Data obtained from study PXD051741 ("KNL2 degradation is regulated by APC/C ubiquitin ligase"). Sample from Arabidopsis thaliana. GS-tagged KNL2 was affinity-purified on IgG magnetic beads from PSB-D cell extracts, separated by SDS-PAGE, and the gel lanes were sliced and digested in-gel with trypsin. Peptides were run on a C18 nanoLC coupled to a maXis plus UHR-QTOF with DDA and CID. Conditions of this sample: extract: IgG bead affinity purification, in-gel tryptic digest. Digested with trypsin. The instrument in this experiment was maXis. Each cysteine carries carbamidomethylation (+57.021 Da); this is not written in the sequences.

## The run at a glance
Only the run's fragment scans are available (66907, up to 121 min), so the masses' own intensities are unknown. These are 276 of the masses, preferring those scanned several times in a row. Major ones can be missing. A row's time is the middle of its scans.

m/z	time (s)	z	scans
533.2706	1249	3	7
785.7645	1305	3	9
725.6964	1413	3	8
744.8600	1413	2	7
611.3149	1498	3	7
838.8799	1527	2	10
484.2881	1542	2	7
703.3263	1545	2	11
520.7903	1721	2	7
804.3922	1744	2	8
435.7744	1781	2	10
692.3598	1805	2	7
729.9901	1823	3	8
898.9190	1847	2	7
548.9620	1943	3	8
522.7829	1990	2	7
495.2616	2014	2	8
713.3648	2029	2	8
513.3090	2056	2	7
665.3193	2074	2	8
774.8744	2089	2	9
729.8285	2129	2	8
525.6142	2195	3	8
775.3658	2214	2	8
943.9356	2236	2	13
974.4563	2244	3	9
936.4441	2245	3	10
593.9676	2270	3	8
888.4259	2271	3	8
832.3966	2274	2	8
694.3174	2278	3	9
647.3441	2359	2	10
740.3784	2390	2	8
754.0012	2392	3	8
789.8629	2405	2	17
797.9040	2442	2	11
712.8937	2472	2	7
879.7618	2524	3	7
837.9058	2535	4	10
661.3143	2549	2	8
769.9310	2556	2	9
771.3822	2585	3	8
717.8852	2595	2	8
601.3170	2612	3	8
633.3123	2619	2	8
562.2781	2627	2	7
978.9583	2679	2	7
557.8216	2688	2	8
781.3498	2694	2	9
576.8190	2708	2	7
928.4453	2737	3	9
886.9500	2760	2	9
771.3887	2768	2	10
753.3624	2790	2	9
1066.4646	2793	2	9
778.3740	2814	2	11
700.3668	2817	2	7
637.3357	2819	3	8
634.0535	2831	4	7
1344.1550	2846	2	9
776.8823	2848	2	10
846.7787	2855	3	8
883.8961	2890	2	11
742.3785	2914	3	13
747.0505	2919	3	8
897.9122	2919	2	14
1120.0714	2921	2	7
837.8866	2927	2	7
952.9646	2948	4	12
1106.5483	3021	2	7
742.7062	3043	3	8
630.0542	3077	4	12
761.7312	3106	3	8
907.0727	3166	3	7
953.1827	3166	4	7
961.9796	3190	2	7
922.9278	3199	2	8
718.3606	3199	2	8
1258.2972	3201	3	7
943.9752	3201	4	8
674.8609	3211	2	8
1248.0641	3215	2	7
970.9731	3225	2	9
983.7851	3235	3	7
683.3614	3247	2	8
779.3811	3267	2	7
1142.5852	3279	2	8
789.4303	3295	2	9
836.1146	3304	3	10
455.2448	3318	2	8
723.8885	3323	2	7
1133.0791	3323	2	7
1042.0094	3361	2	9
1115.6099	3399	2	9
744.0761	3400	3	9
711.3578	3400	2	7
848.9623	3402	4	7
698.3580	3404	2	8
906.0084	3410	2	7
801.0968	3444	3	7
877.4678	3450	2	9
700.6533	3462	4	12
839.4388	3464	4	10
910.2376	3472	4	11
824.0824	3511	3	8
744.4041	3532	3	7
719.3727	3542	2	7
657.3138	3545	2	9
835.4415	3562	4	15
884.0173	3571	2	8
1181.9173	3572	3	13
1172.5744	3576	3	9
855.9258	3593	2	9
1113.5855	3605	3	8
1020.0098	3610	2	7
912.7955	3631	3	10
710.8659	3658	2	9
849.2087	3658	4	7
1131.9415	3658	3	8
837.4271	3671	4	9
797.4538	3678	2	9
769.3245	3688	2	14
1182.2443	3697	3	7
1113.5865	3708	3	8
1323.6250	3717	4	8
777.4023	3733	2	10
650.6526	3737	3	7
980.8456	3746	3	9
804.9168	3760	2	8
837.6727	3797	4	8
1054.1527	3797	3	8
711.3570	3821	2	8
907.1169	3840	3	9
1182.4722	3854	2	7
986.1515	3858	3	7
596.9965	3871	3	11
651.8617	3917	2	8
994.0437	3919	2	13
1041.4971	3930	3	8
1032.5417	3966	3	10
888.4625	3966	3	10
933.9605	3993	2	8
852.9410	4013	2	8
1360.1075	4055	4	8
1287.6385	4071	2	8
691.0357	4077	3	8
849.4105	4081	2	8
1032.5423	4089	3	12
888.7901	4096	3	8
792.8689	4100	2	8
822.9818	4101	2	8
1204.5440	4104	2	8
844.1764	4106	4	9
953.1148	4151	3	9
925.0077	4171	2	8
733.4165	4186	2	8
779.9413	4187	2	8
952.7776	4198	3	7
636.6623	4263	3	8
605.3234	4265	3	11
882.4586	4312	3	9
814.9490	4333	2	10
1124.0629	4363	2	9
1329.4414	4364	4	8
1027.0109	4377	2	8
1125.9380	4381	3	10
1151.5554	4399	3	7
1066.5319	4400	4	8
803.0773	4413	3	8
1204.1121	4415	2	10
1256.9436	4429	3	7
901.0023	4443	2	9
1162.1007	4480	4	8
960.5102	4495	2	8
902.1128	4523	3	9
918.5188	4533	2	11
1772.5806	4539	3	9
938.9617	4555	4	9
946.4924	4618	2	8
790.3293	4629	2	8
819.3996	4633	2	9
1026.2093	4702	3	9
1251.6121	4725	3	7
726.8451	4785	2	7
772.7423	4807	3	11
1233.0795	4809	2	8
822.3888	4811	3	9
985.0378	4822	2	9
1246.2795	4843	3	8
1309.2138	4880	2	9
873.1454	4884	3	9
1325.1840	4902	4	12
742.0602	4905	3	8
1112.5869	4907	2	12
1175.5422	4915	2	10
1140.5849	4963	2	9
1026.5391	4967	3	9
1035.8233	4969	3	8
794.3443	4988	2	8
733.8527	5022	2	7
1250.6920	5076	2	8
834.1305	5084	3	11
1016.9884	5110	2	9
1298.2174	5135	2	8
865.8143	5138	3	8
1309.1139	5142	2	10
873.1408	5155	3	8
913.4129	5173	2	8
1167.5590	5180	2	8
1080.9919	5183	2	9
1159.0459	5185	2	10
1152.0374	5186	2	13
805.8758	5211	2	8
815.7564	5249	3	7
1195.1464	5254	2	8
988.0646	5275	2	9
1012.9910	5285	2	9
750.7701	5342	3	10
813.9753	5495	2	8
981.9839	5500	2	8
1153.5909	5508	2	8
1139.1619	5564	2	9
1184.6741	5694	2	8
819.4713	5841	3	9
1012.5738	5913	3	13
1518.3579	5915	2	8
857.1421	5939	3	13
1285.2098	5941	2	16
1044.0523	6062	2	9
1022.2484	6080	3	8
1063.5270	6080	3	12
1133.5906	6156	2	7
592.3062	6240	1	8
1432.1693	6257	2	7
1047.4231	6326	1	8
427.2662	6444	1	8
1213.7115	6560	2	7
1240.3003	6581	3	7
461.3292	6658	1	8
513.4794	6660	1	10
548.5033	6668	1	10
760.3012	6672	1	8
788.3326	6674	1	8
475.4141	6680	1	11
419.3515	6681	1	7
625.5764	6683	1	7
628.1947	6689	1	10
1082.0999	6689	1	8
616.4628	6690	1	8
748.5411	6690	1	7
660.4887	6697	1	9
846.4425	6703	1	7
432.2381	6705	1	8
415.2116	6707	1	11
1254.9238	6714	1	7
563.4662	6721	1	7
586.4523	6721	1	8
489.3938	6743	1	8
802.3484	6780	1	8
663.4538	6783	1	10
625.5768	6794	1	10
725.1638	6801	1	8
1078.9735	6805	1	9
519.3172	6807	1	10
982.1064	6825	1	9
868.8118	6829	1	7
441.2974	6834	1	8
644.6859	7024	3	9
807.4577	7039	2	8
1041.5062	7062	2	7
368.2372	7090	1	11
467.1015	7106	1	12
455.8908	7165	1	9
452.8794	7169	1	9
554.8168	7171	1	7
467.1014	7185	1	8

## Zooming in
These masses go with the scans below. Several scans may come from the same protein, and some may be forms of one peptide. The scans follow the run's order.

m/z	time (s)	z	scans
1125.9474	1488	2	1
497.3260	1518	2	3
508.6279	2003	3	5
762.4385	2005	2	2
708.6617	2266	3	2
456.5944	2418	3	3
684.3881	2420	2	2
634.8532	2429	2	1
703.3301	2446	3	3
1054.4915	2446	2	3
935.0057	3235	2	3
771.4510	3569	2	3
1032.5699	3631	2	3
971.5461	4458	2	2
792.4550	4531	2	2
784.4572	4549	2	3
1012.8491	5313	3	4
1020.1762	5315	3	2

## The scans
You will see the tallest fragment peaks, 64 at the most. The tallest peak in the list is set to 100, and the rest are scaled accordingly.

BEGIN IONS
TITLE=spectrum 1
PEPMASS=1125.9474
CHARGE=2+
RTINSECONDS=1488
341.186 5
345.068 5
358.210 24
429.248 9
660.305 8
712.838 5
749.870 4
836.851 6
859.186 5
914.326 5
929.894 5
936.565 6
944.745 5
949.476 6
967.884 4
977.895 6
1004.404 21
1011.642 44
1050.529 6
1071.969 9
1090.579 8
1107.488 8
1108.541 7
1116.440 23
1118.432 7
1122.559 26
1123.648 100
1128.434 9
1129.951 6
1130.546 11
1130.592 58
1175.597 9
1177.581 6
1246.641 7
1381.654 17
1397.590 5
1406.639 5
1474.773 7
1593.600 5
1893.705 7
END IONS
ID: ENGPSNDQDDAM[Oxidation]SDVCAAPNK
Match confidence: about even, 60%
From: TBCC domain-containing protein 1 (AT9943_LOCUS13915, A0A7G2ESB1), if the peptide is right
Peak identities:
- y3, 358.210
- y19(2+), 1004.404
- y4, 429.248
- y6, 660.305
- b18, 1893.705
- y3-NH3, 341.186

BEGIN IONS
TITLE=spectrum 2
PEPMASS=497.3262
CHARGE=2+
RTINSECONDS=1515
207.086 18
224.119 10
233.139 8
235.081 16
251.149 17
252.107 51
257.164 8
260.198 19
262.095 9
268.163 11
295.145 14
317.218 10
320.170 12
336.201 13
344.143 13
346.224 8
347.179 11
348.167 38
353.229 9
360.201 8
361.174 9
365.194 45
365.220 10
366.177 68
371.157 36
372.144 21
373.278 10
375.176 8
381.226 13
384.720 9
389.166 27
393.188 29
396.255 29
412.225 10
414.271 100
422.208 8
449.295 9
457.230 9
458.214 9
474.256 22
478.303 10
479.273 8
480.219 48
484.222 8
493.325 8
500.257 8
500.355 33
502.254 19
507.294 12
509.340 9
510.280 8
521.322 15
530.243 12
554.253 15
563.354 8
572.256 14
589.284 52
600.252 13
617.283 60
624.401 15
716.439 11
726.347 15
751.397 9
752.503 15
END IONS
ID: QLKPLPGLK
Match confidence: almost certain, 99%
From: Signal recognition particle subunit SRP72 (At1g67680, Q9FXD4)
Peak identities:
- y4, 414.271
- y2, 260.198
- y6, 624.401
- y7, 752.503
- b7-H2O, 716.439
- y3, 317.218
- b5-NH3, 563.354

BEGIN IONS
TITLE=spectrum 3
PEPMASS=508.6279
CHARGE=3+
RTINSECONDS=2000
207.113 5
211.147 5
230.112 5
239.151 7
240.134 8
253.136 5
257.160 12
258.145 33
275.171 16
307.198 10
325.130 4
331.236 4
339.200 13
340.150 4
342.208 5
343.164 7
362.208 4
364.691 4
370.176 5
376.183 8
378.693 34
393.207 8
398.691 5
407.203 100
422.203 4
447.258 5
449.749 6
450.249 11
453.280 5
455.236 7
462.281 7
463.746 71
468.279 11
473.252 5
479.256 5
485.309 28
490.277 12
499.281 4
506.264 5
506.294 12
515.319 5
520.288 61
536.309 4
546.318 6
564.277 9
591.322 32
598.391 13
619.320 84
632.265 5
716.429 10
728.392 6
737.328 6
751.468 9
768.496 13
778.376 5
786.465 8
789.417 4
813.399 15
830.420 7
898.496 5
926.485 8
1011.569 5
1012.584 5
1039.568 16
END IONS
ID: RVSFEHGLLPIQK
Match confidence: almost certain, 99%
From: TBCC domain-containing protein 1 (AT9943_LOCUS13915, A0A7G2ESB1)
Peak identities:
- b7(2+), 407.203
- b5, 619.320
- b8(2+), 463.746
- b9(2+), 520.288
- b6(2+), 378.693
- y2-NH3, 258.145
- a5, 591.322
- y4, 485.309
- b9, 1039.568
- y2, 275.171
- b7, 813.399
- y5, 598.391
- y7, 768.496
- internal-PIQ, 339.200
- b4, 490.277
- y2-H2O, 257.160
- y4-NH3, 468.279
- y7-NH3, 751.468
- b8, 926.485
- b2-NH3, 239.151
- b8-NH3(2+), 455.236
- a4, 462.281
- b4-NH3, 473.252
- y8(2+), 453.280
- a9, 1011.569
- b6-NH3(2+), 370.176
- b7-NH3(2+), 398.691

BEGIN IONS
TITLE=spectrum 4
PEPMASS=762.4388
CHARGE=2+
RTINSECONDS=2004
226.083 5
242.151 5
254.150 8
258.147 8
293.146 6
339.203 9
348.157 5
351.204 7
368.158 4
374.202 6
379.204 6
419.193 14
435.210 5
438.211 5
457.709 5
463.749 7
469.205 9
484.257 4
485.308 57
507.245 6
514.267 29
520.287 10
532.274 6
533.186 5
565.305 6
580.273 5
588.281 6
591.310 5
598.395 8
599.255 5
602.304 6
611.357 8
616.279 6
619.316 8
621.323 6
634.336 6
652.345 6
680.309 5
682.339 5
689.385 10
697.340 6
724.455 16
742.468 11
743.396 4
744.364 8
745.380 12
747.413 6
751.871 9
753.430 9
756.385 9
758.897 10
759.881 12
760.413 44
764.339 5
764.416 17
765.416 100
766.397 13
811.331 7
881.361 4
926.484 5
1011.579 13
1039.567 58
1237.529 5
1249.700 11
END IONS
Same neutral mass as scan 3, in a different charge state and at about the same time. The peaks in common include scan 3's b5, b8, b8(2+), b9, b9(2+), y4 and y5.
ID: RVSFEHGLLPIQK
Match confidence: almost certain, 98%
From: TBCC domain-containing protein 1 (AT9943_LOCUS13915, A0A7G2ESB1)
Peak identities:
- b9, 1039.567
- y4, 485.308
- a9, 1011.579
- b11, 1249.700
- b12(2+), 689.385
- b9(2+), 520.287
- b6, 756.385
- p-H2O(2+), 753.430
- internal-PIQ, 339.203
- b5, 619.316
- y2-NH3, 258.147
- y5, 598.395
- b8(2+), 463.749
- b8, 926.484

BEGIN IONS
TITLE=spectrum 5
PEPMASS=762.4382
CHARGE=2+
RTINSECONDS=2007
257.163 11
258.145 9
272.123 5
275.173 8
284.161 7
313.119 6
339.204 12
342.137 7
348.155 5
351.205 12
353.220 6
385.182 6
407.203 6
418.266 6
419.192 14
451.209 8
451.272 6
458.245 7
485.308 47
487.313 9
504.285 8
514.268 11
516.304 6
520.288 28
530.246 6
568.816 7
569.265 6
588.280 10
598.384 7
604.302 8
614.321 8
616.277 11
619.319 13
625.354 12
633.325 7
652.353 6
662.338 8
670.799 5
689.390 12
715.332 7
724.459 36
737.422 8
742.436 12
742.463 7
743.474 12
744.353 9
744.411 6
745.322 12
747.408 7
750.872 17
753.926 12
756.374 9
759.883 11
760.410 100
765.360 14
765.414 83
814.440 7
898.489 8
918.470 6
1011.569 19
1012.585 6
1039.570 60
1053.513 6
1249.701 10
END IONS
The same neutral mass as scan 3, at another charge and at about the same time. Shared peaks include scan 3's b5, b7(2+), b9, b9(2+), y2, y4 and y5.
ID: RVSFEHGLLPIQK
Match confidence: almost certain, 99%
From: TBCC domain-containing protein 1 (AT9943_LOCUS13915, A0A7G2ESB1)
Peak identities:
- b9, 1039.570
- y4, 485.308
- b9(2+), 520.288
- a9, 1011.569
- b5, 619.319
- b11(2+), 625.354
- b12(2+), 689.390
- internal-PIQ, 339.204
- p-NH3(2+), 753.926
- y2-H2O, 257.163
- b11, 1249.701
- b6, 756.374
- y2-NH3, 258.145
- y2, 275.173
- y5, 598.384
- b10(2+), 568.816
- b7(2+), 407.203

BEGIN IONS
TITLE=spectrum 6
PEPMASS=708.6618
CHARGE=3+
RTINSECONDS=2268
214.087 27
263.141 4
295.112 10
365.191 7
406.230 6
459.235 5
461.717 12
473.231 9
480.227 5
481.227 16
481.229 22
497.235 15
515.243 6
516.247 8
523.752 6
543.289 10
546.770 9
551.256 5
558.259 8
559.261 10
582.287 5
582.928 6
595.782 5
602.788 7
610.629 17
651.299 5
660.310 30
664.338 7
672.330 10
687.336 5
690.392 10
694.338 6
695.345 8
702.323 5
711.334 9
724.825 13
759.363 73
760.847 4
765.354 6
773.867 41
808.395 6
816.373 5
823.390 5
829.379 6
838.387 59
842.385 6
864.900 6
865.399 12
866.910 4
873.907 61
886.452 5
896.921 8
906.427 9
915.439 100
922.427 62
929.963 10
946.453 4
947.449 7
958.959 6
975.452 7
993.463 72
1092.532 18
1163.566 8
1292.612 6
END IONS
ID: FM[Oxidation]PSQADDEAHQLSYLQK
Match confidence: about even, 60%
From: TBCC domain-containing protein 1 (AT9943_LOCUS13915, A0A7G2ESB1), if the peptide is right
Peak identities:
- y16(2+), 915.439
- y13(2+), 759.363
- y16(3+), 610.629
- b2, 295.112
- y16-H2O(2+), 906.427
- y14(2+), 823.390
- y15(2+), 866.910

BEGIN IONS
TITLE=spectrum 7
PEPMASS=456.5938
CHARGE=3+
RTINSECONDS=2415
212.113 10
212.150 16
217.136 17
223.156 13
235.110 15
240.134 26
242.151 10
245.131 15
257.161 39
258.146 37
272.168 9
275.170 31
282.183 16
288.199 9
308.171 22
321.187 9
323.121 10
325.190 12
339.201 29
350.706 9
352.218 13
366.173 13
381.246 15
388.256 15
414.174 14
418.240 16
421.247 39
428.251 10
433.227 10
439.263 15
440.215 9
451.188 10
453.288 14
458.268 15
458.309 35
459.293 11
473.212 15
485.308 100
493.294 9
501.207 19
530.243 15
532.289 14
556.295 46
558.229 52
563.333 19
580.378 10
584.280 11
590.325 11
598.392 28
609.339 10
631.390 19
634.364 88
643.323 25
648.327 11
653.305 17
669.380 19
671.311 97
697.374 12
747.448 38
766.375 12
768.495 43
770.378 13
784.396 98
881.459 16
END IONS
Against scan 5, the neutral mass is about 156.10 Da lighter. The peaks in common include scan 5's y2, y4 and y5.
ID: VSFEHGLLPIQK
Match confidence: almost certain, 99%
From: TBCC domain-containing protein 1 (AT9943_LOCUS13915, A0A7G2ESB1)
Peak identities:
- y4, 485.308
- y7, 768.495
- y2-H2O, 257.161
- y2-NH3, 258.146
- y2, 275.170
- y5, 598.392
- y3, 388.256
- y8(2+), 453.288
- b7, 770.378
- b8-H2O(2+), 433.227

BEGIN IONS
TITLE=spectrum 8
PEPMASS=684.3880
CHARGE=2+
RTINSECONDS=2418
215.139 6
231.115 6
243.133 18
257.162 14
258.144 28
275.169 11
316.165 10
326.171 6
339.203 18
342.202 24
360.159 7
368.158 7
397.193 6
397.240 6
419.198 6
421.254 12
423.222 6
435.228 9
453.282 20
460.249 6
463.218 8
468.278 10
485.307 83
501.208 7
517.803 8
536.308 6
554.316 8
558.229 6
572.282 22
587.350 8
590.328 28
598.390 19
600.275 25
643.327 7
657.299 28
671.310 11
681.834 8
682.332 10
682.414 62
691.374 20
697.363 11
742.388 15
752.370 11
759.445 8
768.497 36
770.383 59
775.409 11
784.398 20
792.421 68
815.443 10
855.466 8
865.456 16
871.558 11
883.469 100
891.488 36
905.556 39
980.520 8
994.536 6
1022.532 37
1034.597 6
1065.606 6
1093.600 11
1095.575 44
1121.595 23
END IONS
The same neutral mass as scan 7, at another charge and at about the same time. Shared peaks include that scan's b7, y2, y4, y5, y7 and y8(2+).
ID: VSFEHGLLPIQK
Match confidence: almost certain, 99%
From: TBCC domain-containing protein 1 (AT9943_LOCUS13915, A0A7G2ESB1)
Peak identities:
- b8, 883.469
- y4, 485.307
- b7, 770.383
- y8, 905.556
- y7, 768.497
- b6, 657.299
- y2-NH3, 258.144
- b5, 600.275
- a5, 572.282
- y8(2+), 453.282
- y5, 598.390
- internal-PIQ, 339.203
- b8-H2O, 865.456
- a7, 742.388
- y2-H2O, 257.162
- internal-HGLL, 421.254
- b7-H2O, 752.370
- y2, 275.169
- b10, 1093.600
- b3-H2O, 316.165
- y4-NH3, 468.278
- a8, 855.466
- b9, 980.520
- y9(2+), 517.803
- b4, 463.218
- internal-SFEH, 501.208
- y9, 1034.597
- a10, 1065.606

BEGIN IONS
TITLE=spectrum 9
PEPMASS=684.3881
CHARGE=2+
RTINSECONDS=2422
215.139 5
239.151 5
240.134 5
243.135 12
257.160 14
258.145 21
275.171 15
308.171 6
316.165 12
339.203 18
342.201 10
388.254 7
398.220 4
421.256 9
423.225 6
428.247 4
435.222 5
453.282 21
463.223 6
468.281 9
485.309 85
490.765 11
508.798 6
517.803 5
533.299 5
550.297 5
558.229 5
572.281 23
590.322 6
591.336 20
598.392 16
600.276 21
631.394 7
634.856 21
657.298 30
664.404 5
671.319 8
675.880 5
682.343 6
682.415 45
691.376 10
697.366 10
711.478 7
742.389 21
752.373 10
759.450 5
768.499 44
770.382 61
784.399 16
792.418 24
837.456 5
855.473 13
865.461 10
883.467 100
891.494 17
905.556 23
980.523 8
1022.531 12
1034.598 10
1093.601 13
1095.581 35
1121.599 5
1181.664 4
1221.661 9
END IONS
The same precursor as scan 8 and at about the same time. The peaks in common include scan 8's y2, y4, y5, y7, y8, y8(2+), y9 and y9(2+).
ID: VSFEHGLLPIQK
Match confidence: almost certain, 99%
From: TBCC domain-containing protein 1 (AT9943_LOCUS13915, A0A7G2ESB1)
Peak identities:
- b8, 883.467
- y4, 485.309
- b7, 770.382
- y7, 768.499
- b6, 657.298
- y8, 905.556
- a5, 572.281
- y11(2+), 634.856
- y8(2+), 453.282
- b5, 600.276
- y2-NH3, 258.145
- a7, 742.389
- y10(2+), 591.336
- internal-PIQ, 339.203
- y5, 598.392
- y2, 275.171
- y2-H2O, 257.160
- a8, 855.473
- b10, 1093.601
- b3-H2O, 316.165
- b9(2+), 490.765
- b8-H2O, 865.461
- y9, 1034.598
- b7-H2O, 752.373
- internal-HGLL, 421.256
- b11, 1221.661
- y4-NH3, 468.281
- b9, 980.523
- y3, 388.254
- y6, 711.478
- internal-HGL, 308.171
- b4, 463.223
- y9-H2O(2+), 508.798
- a4, 435.222
- y9(2+), 517.803
- p-NH3(2+), 675.880
- y10, 1181.664

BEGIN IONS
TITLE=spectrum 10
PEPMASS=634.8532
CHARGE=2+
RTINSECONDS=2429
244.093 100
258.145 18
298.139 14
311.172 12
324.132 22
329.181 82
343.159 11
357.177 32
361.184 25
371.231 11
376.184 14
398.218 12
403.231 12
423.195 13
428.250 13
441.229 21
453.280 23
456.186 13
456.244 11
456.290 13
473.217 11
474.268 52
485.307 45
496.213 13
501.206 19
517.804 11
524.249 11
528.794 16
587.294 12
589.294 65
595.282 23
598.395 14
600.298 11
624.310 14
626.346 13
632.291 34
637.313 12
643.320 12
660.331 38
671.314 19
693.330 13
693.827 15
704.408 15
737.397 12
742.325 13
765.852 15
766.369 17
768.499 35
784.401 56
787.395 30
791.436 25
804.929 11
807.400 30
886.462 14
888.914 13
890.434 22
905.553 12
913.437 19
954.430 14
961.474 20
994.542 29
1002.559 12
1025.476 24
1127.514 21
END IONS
Against scan 7, the neutral mass is about 99.07 Da lighter. The peaks in common include scan 7's y4, y5, y7 and y8(2+). Moved by the same mass: scan 7's b7 to 671.314 (b6 here).
ID: SFEHGLLPIQK
Match confidence: almost certain, 99%
From: TBCC domain-containing protein 1 (AT9943_LOCUS13915, A0A7G2ESB1)
Peak identities:
- b7, 784.401
- y4, 485.307
- y7, 768.499
- b9, 994.542
- y8(2+), 453.280
- internal-EHG, 324.132
- b8(2+), 441.229
- b4, 501.206
- b6, 671.314
- y2-NH3, 258.145
- y5, 598.395
- p-NH3(2+), 626.346
- a6, 643.320
- y8, 905.553
- y3-NH3, 371.231
- y9(2+), 517.804
- a4, 473.217

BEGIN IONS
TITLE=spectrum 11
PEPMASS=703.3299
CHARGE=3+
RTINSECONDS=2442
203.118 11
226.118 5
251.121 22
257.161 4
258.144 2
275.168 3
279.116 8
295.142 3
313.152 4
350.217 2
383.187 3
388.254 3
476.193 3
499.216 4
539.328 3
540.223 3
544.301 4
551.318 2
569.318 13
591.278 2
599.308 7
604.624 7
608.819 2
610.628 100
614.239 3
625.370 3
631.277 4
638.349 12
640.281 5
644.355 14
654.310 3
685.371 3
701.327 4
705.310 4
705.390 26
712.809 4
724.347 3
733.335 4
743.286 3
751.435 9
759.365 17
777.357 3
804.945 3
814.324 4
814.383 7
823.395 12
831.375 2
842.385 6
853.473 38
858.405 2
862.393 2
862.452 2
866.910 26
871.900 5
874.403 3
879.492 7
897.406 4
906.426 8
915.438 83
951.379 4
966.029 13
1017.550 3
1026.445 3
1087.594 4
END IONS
ID: FMPSQADDEAHQLSYLQK
Match confidence: almost certain, 99%
From: TBCC domain-containing protein 1 (AT9943_LOCUS13915, A0A7G2ESB1)
Peak identities:
- y16(3+), 610.628
- y16(2+), 915.438
- y15(2+), 866.910
- a2, 251.121
- y13(2+), 759.365
- y5, 638.349
- y14(2+), 823.395
- y6, 751.435
- y16-H2O(2+), 906.426
- b2, 279.116
- y14-H2O(2+), 814.383
- y7, 879.492
- internal-PSQ, 313.152
- y9(2+), 544.301
- internal-PSQAD, 499.216
- y2-H2O, 257.161
- y9, 1087.594
- y3, 388.254
- y2, 275.168
- y17(3+), 654.310
- internal-PSQADD, 614.239
- internal-PSQ-H2O, 295.142
- y2-NH3, 258.144
- y10(2+), 608.819
- y15-NH3(2+), 858.405
- y4, 551.318

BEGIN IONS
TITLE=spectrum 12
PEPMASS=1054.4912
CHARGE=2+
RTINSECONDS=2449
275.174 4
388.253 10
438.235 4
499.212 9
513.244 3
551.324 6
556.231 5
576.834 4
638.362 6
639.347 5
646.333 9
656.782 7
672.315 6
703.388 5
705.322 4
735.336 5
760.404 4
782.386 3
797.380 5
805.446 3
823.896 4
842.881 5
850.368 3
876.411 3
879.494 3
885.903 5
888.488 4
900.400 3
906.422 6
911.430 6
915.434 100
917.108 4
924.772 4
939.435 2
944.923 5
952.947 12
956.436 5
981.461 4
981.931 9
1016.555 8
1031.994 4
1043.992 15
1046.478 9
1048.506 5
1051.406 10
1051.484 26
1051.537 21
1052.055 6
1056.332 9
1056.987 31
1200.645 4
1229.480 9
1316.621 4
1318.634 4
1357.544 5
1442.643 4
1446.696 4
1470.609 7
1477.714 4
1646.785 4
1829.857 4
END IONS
Same neutral mass as scan 11, at another charge and at about the same time. The peaks in common include that scan's y2, y3, y4, y5, y7 and y16(2+).
ID: FMPSQADDEAHQLSYLQK
Match confidence: almost certain, 99%
From: TBCC domain-containing protein 1 (AT9943_LOCUS13915, A0A7G2ESB1)
Peak identities:
- y16(2+), 915.434
- y3, 388.253
- internal-PSQAD, 499.212
- b11, 1229.480
- y8, 1016.555
- b13, 1470.609
- y5, 638.362
- y16-H2O(2+), 906.422
- y4, 551.324
- b12, 1357.544
- y2, 275.174
- a13, 1442.643
- y16, 1829.857
- y12, 1446.696
- y7, 879.494

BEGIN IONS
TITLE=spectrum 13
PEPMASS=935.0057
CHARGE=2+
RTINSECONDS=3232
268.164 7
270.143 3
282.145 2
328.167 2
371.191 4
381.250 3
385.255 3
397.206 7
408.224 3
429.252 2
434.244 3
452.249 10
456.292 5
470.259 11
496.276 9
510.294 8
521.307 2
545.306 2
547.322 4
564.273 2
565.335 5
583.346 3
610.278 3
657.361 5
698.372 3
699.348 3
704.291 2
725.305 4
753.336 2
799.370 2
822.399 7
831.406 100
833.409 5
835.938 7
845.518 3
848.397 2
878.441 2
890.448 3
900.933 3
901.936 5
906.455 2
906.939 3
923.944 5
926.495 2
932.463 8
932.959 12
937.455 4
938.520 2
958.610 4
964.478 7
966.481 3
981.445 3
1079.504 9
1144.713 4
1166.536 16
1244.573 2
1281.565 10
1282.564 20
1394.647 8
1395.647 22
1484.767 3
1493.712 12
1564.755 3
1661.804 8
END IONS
ID: VVNCHDSVIYLLAPLR
Match confidence: highly likely, 90%
From: TBCC domain-containing protein 1 (AT9943_LOCUS13915, A0A7G2ESB1)
Peak identities:
- y14(2+), 835.938
- y4, 456.292
- b6, 725.305
- y10, 1144.713
- y8, 958.610
- b5, 610.278
- y7, 845.518
- y3, 385.255
- b13, 1484.767
- p-NH3(2+), 926.495

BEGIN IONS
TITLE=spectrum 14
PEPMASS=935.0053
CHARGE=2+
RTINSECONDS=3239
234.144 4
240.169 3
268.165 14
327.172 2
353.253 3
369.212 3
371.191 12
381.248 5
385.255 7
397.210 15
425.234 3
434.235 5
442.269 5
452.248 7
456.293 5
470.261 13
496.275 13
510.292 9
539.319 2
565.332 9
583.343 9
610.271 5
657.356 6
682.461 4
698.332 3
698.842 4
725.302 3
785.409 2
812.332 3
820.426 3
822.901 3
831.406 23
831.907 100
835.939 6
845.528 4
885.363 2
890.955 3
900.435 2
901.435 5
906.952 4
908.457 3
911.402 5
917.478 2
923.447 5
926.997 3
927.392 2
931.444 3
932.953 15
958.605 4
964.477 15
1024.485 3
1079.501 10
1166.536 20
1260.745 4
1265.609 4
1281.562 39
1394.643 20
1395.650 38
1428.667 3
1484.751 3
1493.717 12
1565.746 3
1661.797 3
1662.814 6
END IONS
Same precursor as scan 13 and at about the same time. Recurring here: that scan's b5, b6, b13, y3, y4, y7, y8 and y14(2+).
ID: VVNCHDSVIYLLAPLR
Match confidence: highly likely, 90%
From: TBCC domain-containing protein 1 (AT9943_LOCUS13915, A0A7G2ESB1)
Peak identities:
- y3, 385.255
- y14(2+), 835.939
- b5, 610.271
- y4, 456.293
- b8, 911.402
- y7, 845.528
- b12-NH3(2+), 698.842
- y6, 682.461
- y8, 958.605
- b6, 725.302
- b7, 812.332
- b9, 1024.485
- b13, 1484.751

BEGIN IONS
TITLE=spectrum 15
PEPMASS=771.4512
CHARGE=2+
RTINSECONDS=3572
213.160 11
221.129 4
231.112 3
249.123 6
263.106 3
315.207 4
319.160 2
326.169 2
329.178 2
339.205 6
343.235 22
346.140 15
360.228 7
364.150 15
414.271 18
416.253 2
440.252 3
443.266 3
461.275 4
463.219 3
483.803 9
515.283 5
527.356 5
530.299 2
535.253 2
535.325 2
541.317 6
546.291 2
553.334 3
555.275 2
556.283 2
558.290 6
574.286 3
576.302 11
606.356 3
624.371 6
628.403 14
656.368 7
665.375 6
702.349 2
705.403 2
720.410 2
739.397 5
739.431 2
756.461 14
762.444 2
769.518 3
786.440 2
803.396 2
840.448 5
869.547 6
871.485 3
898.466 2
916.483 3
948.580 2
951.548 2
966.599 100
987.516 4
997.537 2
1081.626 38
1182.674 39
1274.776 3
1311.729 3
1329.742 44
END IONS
ID: LVFTDPIQTLAPVK
Match confidence: almost certain, 99%
From: TBCC domain-containing protein 1 (AT9943_LOCUS13915, A0A7G2ESB1)
Peak identities:
- y9, 966.599
- y12, 1329.742
- y11, 1182.674
- y10, 1081.626
- y3, 343.235
- y4, 414.271
- internal-FTD, 364.150
- internal-FTD-H2O, 346.140
- y6, 628.403
- y7, 756.461
- b2, 213.160
- b5, 576.302
- y9(2+), 483.803
- b3, 360.228
- y12-H2O(2+), 656.368
- internal-PIQ, 339.205
- internal-PIQTLA, 624.371
- y8, 869.547
- b5-H2O, 558.290
- internal-FT, 249.123
- y12(2+), 665.375
- y10(2+), 541.317
- y5, 527.356
- b4, 461.275
- internal-FT-CO, 221.129
- internal-FT-H2O, 231.112
- internal-VFTD, 463.219
- y12-H2O, 1311.729
- internal-PIQT, 440.252
- internal-PIQTL, 553.334
- b4-H2O, 443.266
- y9-H2O, 948.580
- p-H2O(2+), 762.444
- y7-NH3, 739.431
- b7, 786.440
- internal-DPI, 326.169
- b9-H2O, 997.537

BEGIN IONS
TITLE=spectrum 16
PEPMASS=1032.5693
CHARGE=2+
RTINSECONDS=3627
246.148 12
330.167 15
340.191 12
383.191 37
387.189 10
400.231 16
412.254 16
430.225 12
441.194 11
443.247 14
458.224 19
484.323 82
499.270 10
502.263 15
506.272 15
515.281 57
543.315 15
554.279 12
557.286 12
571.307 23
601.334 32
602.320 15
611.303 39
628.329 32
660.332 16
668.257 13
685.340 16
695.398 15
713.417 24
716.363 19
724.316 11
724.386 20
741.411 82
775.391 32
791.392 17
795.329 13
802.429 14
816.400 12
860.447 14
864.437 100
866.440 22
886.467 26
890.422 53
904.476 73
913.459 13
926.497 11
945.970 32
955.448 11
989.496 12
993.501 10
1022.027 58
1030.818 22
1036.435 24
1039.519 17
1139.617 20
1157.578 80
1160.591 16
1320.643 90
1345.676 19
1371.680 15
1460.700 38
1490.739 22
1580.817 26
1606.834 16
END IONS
ID: LVLETLGSVLHSESDPLVR
Match confidence: about even, 60%
From: TBCC domain-containing protein 1 (AT9943_LOCUS13915, A0A7G2ESB1), if the peptide is right
Peak identities:
- y4, 484.323
- b15, 1580.817
- b14-H2O(2+), 724.386
- y9, 1039.519
- y17(2+), 926.497
Likely also present: QISELGIYPAVDPLDSTSR (2+, m/z 1031.03): b4 458.224, b5 571.307, b6 628.329, b7 741.411, y7 775.391, y8 890.422, b8 904.476, y9 989.496, y11 1157.578, y12 1320.643, y14 1490.739

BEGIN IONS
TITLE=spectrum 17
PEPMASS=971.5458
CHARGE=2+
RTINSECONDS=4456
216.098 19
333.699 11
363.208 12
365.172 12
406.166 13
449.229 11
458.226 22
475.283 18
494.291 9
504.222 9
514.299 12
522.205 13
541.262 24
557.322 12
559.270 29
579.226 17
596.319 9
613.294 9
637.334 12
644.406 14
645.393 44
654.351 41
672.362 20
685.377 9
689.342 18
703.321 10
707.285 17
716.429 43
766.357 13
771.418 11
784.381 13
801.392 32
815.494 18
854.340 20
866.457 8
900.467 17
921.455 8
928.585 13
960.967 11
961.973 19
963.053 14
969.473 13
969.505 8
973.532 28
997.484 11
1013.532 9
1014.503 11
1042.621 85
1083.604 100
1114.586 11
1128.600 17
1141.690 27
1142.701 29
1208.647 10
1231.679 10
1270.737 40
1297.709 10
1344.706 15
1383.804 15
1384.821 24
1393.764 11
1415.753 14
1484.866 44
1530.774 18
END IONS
ID: SQIETLEVNLVAGLISAGK
Match confidence: almost certain, 99%
From: Signal recognition particle subunit SRP72 (At1g67680, Q9FXD4)
Peak identities:
- y11, 1042.621
- y7, 645.393
- y15, 1484.866
- y8, 716.429
- b6-H2O, 654.351
- y13, 1270.737
- b7, 801.392
- y12 isotope, 1142.701
- b5, 559.270
- y12, 1141.690
- b5-H2O, 541.262
- b4, 458.226
- b6, 672.362
- b2, 216.098
- y9, 815.494
- y5, 475.283
- b8, 900.467
- y14, 1383.804
- b7-NH3, 784.381
- y10, 928.585
- b9, 1014.503
- b9-NH3, 997.484
- b12, 1297.709
- b11-H2O, 1208.647

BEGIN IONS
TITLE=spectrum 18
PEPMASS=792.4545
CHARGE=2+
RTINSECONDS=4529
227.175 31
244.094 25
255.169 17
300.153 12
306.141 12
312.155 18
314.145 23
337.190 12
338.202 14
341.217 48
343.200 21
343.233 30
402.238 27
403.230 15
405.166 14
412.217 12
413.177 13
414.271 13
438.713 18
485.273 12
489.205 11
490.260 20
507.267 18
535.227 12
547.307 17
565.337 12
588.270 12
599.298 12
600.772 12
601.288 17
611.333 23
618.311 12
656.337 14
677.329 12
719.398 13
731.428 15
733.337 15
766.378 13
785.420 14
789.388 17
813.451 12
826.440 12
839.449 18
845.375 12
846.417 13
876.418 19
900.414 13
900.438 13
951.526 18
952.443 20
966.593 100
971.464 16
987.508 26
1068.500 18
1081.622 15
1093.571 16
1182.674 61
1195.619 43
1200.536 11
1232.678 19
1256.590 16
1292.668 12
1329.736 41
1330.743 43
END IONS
ID: [Acetyl]-LVFTDPIQTLAPVK
Match confidence: less likely, 35%
From: TBCC domain-containing protein 1 (AT9943_LOCUS13915, A0A7G2ESB1), if the peptide is right
Peak identities:
- y9, 966.593
- y11, 1182.674
- y12 isotope, 1330.743
- y12, 1329.736
- a2, 227.175
- y3, 343.233
- b3, 402.238
- b2, 255.169
- y10, 1081.622
- y4, 414.271
- b4-H2O, 485.273
- b5, 618.311

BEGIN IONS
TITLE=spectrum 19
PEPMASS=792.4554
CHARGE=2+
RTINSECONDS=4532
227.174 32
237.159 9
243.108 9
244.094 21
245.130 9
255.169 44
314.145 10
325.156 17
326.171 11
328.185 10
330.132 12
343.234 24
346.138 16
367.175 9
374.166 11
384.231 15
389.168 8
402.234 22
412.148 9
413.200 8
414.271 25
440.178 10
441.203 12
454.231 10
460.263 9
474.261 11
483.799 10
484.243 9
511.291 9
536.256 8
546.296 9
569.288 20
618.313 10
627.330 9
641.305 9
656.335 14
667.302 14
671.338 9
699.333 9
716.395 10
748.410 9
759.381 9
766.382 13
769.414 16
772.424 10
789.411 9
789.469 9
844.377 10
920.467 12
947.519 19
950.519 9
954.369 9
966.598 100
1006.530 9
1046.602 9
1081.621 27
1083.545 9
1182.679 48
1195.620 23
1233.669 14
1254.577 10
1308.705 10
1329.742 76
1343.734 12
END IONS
ID: [Acetyl]-LVFTDPIQTLAPVK
Match confidence: less likely, 35%
From: TBCC domain-containing protein 1 (AT9943_LOCUS13915, A0A7G2ESB1), if the peptide is right
Peak identities:
- y9, 966.598
- y12, 1329.742
- y11, 1182.679
- b2, 255.169
- a2, 227.174
- y10, 1081.621
- y4, 414.271
- y3, 343.234
- b3, 402.234
- b3-H2O, 384.231
- internal-DPI, 326.171
- b5, 618.313
- internal-DPIQ, 454.231
- y9(2+), 483.799
- b2-H2O, 237.159

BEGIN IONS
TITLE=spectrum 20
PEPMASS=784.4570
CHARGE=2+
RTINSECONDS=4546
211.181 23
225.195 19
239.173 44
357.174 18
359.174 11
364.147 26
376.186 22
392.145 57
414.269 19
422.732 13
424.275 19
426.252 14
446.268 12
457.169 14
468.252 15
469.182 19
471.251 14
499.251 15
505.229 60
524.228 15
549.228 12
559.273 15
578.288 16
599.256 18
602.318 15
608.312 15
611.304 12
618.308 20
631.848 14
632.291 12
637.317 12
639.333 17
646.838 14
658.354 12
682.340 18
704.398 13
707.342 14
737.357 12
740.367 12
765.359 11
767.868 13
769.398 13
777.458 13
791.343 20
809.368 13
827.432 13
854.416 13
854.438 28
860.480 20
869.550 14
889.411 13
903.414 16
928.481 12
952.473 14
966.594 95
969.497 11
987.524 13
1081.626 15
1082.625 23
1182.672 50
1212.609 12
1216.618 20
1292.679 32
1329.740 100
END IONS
ID: [Delta:H(2)C(2)]-LVFTDPIQTLAPVK
Match confidence: less likely, 35%
From: TBCC domain-containing protein 1 (AT9943_LOCUS13915, A0A7G2ESB1), if the peptide is right
Peak identities:
- y12, 1329.740
- y9, 966.594
- y11, 1182.672
- b2, 239.173
- internal-FTD, 364.147
- a2, 211.181
- y4, 414.269
- y10, 1081.626
- b5, 602.318
- y8, 869.550

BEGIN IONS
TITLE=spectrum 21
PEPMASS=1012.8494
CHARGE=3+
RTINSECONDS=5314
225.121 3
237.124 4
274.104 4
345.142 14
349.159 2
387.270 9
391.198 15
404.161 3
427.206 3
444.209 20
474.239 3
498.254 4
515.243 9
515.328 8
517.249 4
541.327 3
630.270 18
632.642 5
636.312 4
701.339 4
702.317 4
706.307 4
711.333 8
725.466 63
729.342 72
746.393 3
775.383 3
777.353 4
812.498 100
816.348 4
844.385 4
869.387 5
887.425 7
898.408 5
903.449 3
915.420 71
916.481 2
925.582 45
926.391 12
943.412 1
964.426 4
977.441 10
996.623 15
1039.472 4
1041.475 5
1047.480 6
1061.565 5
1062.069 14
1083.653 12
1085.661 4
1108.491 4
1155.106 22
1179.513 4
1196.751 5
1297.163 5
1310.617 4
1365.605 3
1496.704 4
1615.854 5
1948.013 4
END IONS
ID: DSAAVADVWPSTSAFDGYLSALSPIQLVR
Match confidence: almost certain, 99%
From: TBCC domain-containing protein 1 (AT9943_LOCUS13915, A0A7G2ESB1)
Peak identities:
- y7, 812.498
- b8, 729.342
- b9, 915.420
- y6, 725.466
- y8, 925.582
- b5, 444.209
- b7, 630.270
- y9, 996.623
- b4, 345.142
- y10, 1083.653
- y3, 387.270
- b6, 515.243
- y4, 515.328
- b8-H2O, 711.333
- a9, 887.425
- y20(2+), 1061.565
- y11, 1196.751
- y24(2+), 1297.163
- b3, 274.104

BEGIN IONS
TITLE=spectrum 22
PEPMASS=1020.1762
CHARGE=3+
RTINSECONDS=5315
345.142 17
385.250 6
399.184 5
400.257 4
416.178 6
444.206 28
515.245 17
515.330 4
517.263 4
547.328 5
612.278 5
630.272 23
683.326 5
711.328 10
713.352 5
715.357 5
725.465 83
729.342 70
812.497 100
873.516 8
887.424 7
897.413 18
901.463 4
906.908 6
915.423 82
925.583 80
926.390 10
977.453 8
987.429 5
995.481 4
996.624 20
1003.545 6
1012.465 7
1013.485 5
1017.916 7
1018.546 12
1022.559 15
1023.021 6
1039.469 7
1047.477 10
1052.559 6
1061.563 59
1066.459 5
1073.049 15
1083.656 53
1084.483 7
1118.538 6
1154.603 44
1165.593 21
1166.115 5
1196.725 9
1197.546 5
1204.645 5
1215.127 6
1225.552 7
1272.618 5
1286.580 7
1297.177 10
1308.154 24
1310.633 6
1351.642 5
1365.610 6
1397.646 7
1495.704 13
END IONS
Compared with scan 21, the neutral mass is about 21.98 Da heavier. The peaks in common include that scan's b9, y4, y6, y7, y8, y9, y10 and y11. Shifted by that mass, divided by the ion's charge: scan 21's y24(2+) to 1308.154.
ID: DSAAVADVWPSTSAFDGYLSALSPIQLVR with a sodium ion in place of a proton (+21.982 Da) (unlocalised)
Match confidence: highly likely, 90%
From: TBCC domain-containing protein 1 (AT9943_LOCUS13915, A0A7G2ESB1)
Peak identities:
- y7, 812.497
- y6, 725.465
- b9, 915.423
- y8, 925.583
- b8, 729.342
- y10, 1083.656
- b5, 444.206
- y24(2+), 1308.154
- b7, 630.272
- y21(2+), 1165.593
- y9, 996.624
- b9-H2O, 897.413
- b6, 515.245
- b4, 345.142
- b8-H2O, 711.328
- y11, 1196.725
- b10, 1012.465
- a9, 887.424
- y22(2+), 1215.127
- y4, 515.330

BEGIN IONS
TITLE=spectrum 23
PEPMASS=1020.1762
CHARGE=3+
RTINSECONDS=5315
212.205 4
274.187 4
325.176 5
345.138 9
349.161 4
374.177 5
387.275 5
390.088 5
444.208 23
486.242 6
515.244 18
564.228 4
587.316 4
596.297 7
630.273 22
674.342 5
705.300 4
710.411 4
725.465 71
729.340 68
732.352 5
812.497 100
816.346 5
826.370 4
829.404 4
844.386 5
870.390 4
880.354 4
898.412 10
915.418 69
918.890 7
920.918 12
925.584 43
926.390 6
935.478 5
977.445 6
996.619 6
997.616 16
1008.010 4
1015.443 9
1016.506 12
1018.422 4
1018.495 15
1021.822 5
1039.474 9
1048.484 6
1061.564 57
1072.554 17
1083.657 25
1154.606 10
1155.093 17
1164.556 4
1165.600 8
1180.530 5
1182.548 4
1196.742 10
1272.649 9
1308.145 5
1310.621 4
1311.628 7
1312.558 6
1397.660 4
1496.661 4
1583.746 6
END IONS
Same precursor as scan 22 and at about the same time. Recurring here: scan 22's y6, y7, y8, y9, y10, y11, y21(2+) and y24(2+).
ID: DSAAVADVWPSTSAFDGYLSALSPIQLVR plus a sodium ion in place of a proton (+21.982 Da), site not determined
Match confidence: highly likely, 90%
From: TBCC domain-containing protein 1 (AT9943_LOCUS13915, A0A7G2ESB1)
Peak identities:
- y7, 812.497
- y6, 725.465
- b9, 915.418
- b8, 729.340
- y8, 925.584
- y10, 1083.657
- b5, 444.208
- b7, 630.273
- b6, 515.244
- y20(2+), 1072.554
- y11, 1196.742
- b4, 345.138
- y23(2+), 1272.649
- y21(2+), 1165.600
- y9, 996.619
- y24(2+), 1308.145
- y3, 387.275
- y2, 274.187
- b12-H2O, 1182.548

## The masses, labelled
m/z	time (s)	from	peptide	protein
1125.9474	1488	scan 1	ENGPSNDQDDAM[Oxidation]SDVCAAPNK (uncertain)	TBCC domain-containing protein 1 (A0A7G2ESB1), if the peptide is right
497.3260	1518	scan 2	QLKPLPGLK	Signal recognition particle subunit SRP72 (Q9FXD4)
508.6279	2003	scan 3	RVSFEHGLLPIQK	TBCC domain-containing protein 1 (A0A7G2ESB1)
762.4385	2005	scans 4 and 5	RVSFEHGLLPIQK	TBCC domain-containing protein 1 (A0A7G2ESB1)
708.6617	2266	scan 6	FM[Oxidation]PSQADDEAHQLSYLQK (uncertain)	TBCC domain-containing protein 1 (A0A7G2ESB1), if the peptide is right
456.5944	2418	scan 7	VSFEHGLLPIQK	TBCC domain-containing protein 1 (A0A7G2ESB1)
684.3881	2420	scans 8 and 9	VSFEHGLLPIQK	TBCC domain-containing protein 1 (A0A7G2ESB1)
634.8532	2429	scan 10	SFEHGLLPIQK	TBCC domain-containing protein 1 (A0A7G2ESB1)
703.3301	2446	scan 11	FMPSQADDEAHQLSYLQK	TBCC domain-containing protein 1 (A0A7G2ESB1)
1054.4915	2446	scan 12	FMPSQADDEAHQLSYLQK	TBCC domain-containing protein 1 (A0A7G2ESB1)
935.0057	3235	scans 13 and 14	VVNCHDSVIYLLAPLR	TBCC domain-containing protein 1 (A0A7G2ESB1)
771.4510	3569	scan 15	LVFTDPIQTLAPVK	TBCC domain-containing protein 1 (A0A7G2ESB1)
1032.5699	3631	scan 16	LVLETLGSVLHSESDPLVR (uncertain)	TBCC domain-containing protein 1 (A0A7G2ESB1), if the peptide is right
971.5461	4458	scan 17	SQIETLEVNLVAGLISAGK	Signal recognition particle subunit SRP72 (Q9FXD4)
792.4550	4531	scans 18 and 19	[Acetyl]-LVFTDPIQTLAPVK (only a guess)	TBCC domain-containing protein 1 (A0A7G2ESB1), if the peptide is right
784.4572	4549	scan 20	[Delta:H(2)C(2)]-LVFTDPIQTLAPVK (only a guess)	TBCC domain-containing protein 1 (A0A7G2ESB1), if the peptide is right
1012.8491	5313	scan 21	DSAAVADVWPSTSAFDGYLSALSPIQLVR	TBCC domain-containing protein 1 (A0A7G2ESB1)
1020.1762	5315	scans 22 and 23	DSAAVADVWPSTSAFDGYLSALSPIQLVR with a sodium ion in place of a proton (+21.982 Da); the site is not settled	TBCC domain-containing protein 1 (A0A7G2ESB1)

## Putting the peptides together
- Scans 2 and 17: 2 peptides of Signal recognition particle subunit SRP72 (At1g67680, Q9FXD4). These scans cover residues 154-172 and 529-537 of its 664 residues.
- Scans 3, 4, 5, 7, 8, 9, 10, 11, 12, 13, 14, 15, 21, 22 and 23: 7 peptides of TBCC domain-containing protein 1 (AT9943_LOCUS13915, A0A7G2ESB1). These scans cover residues 35-61, 144-172, 178-195 and 342-357 of its 844 residues. Scans 1, 6, 16, 18, 19 and 20 may belong here too.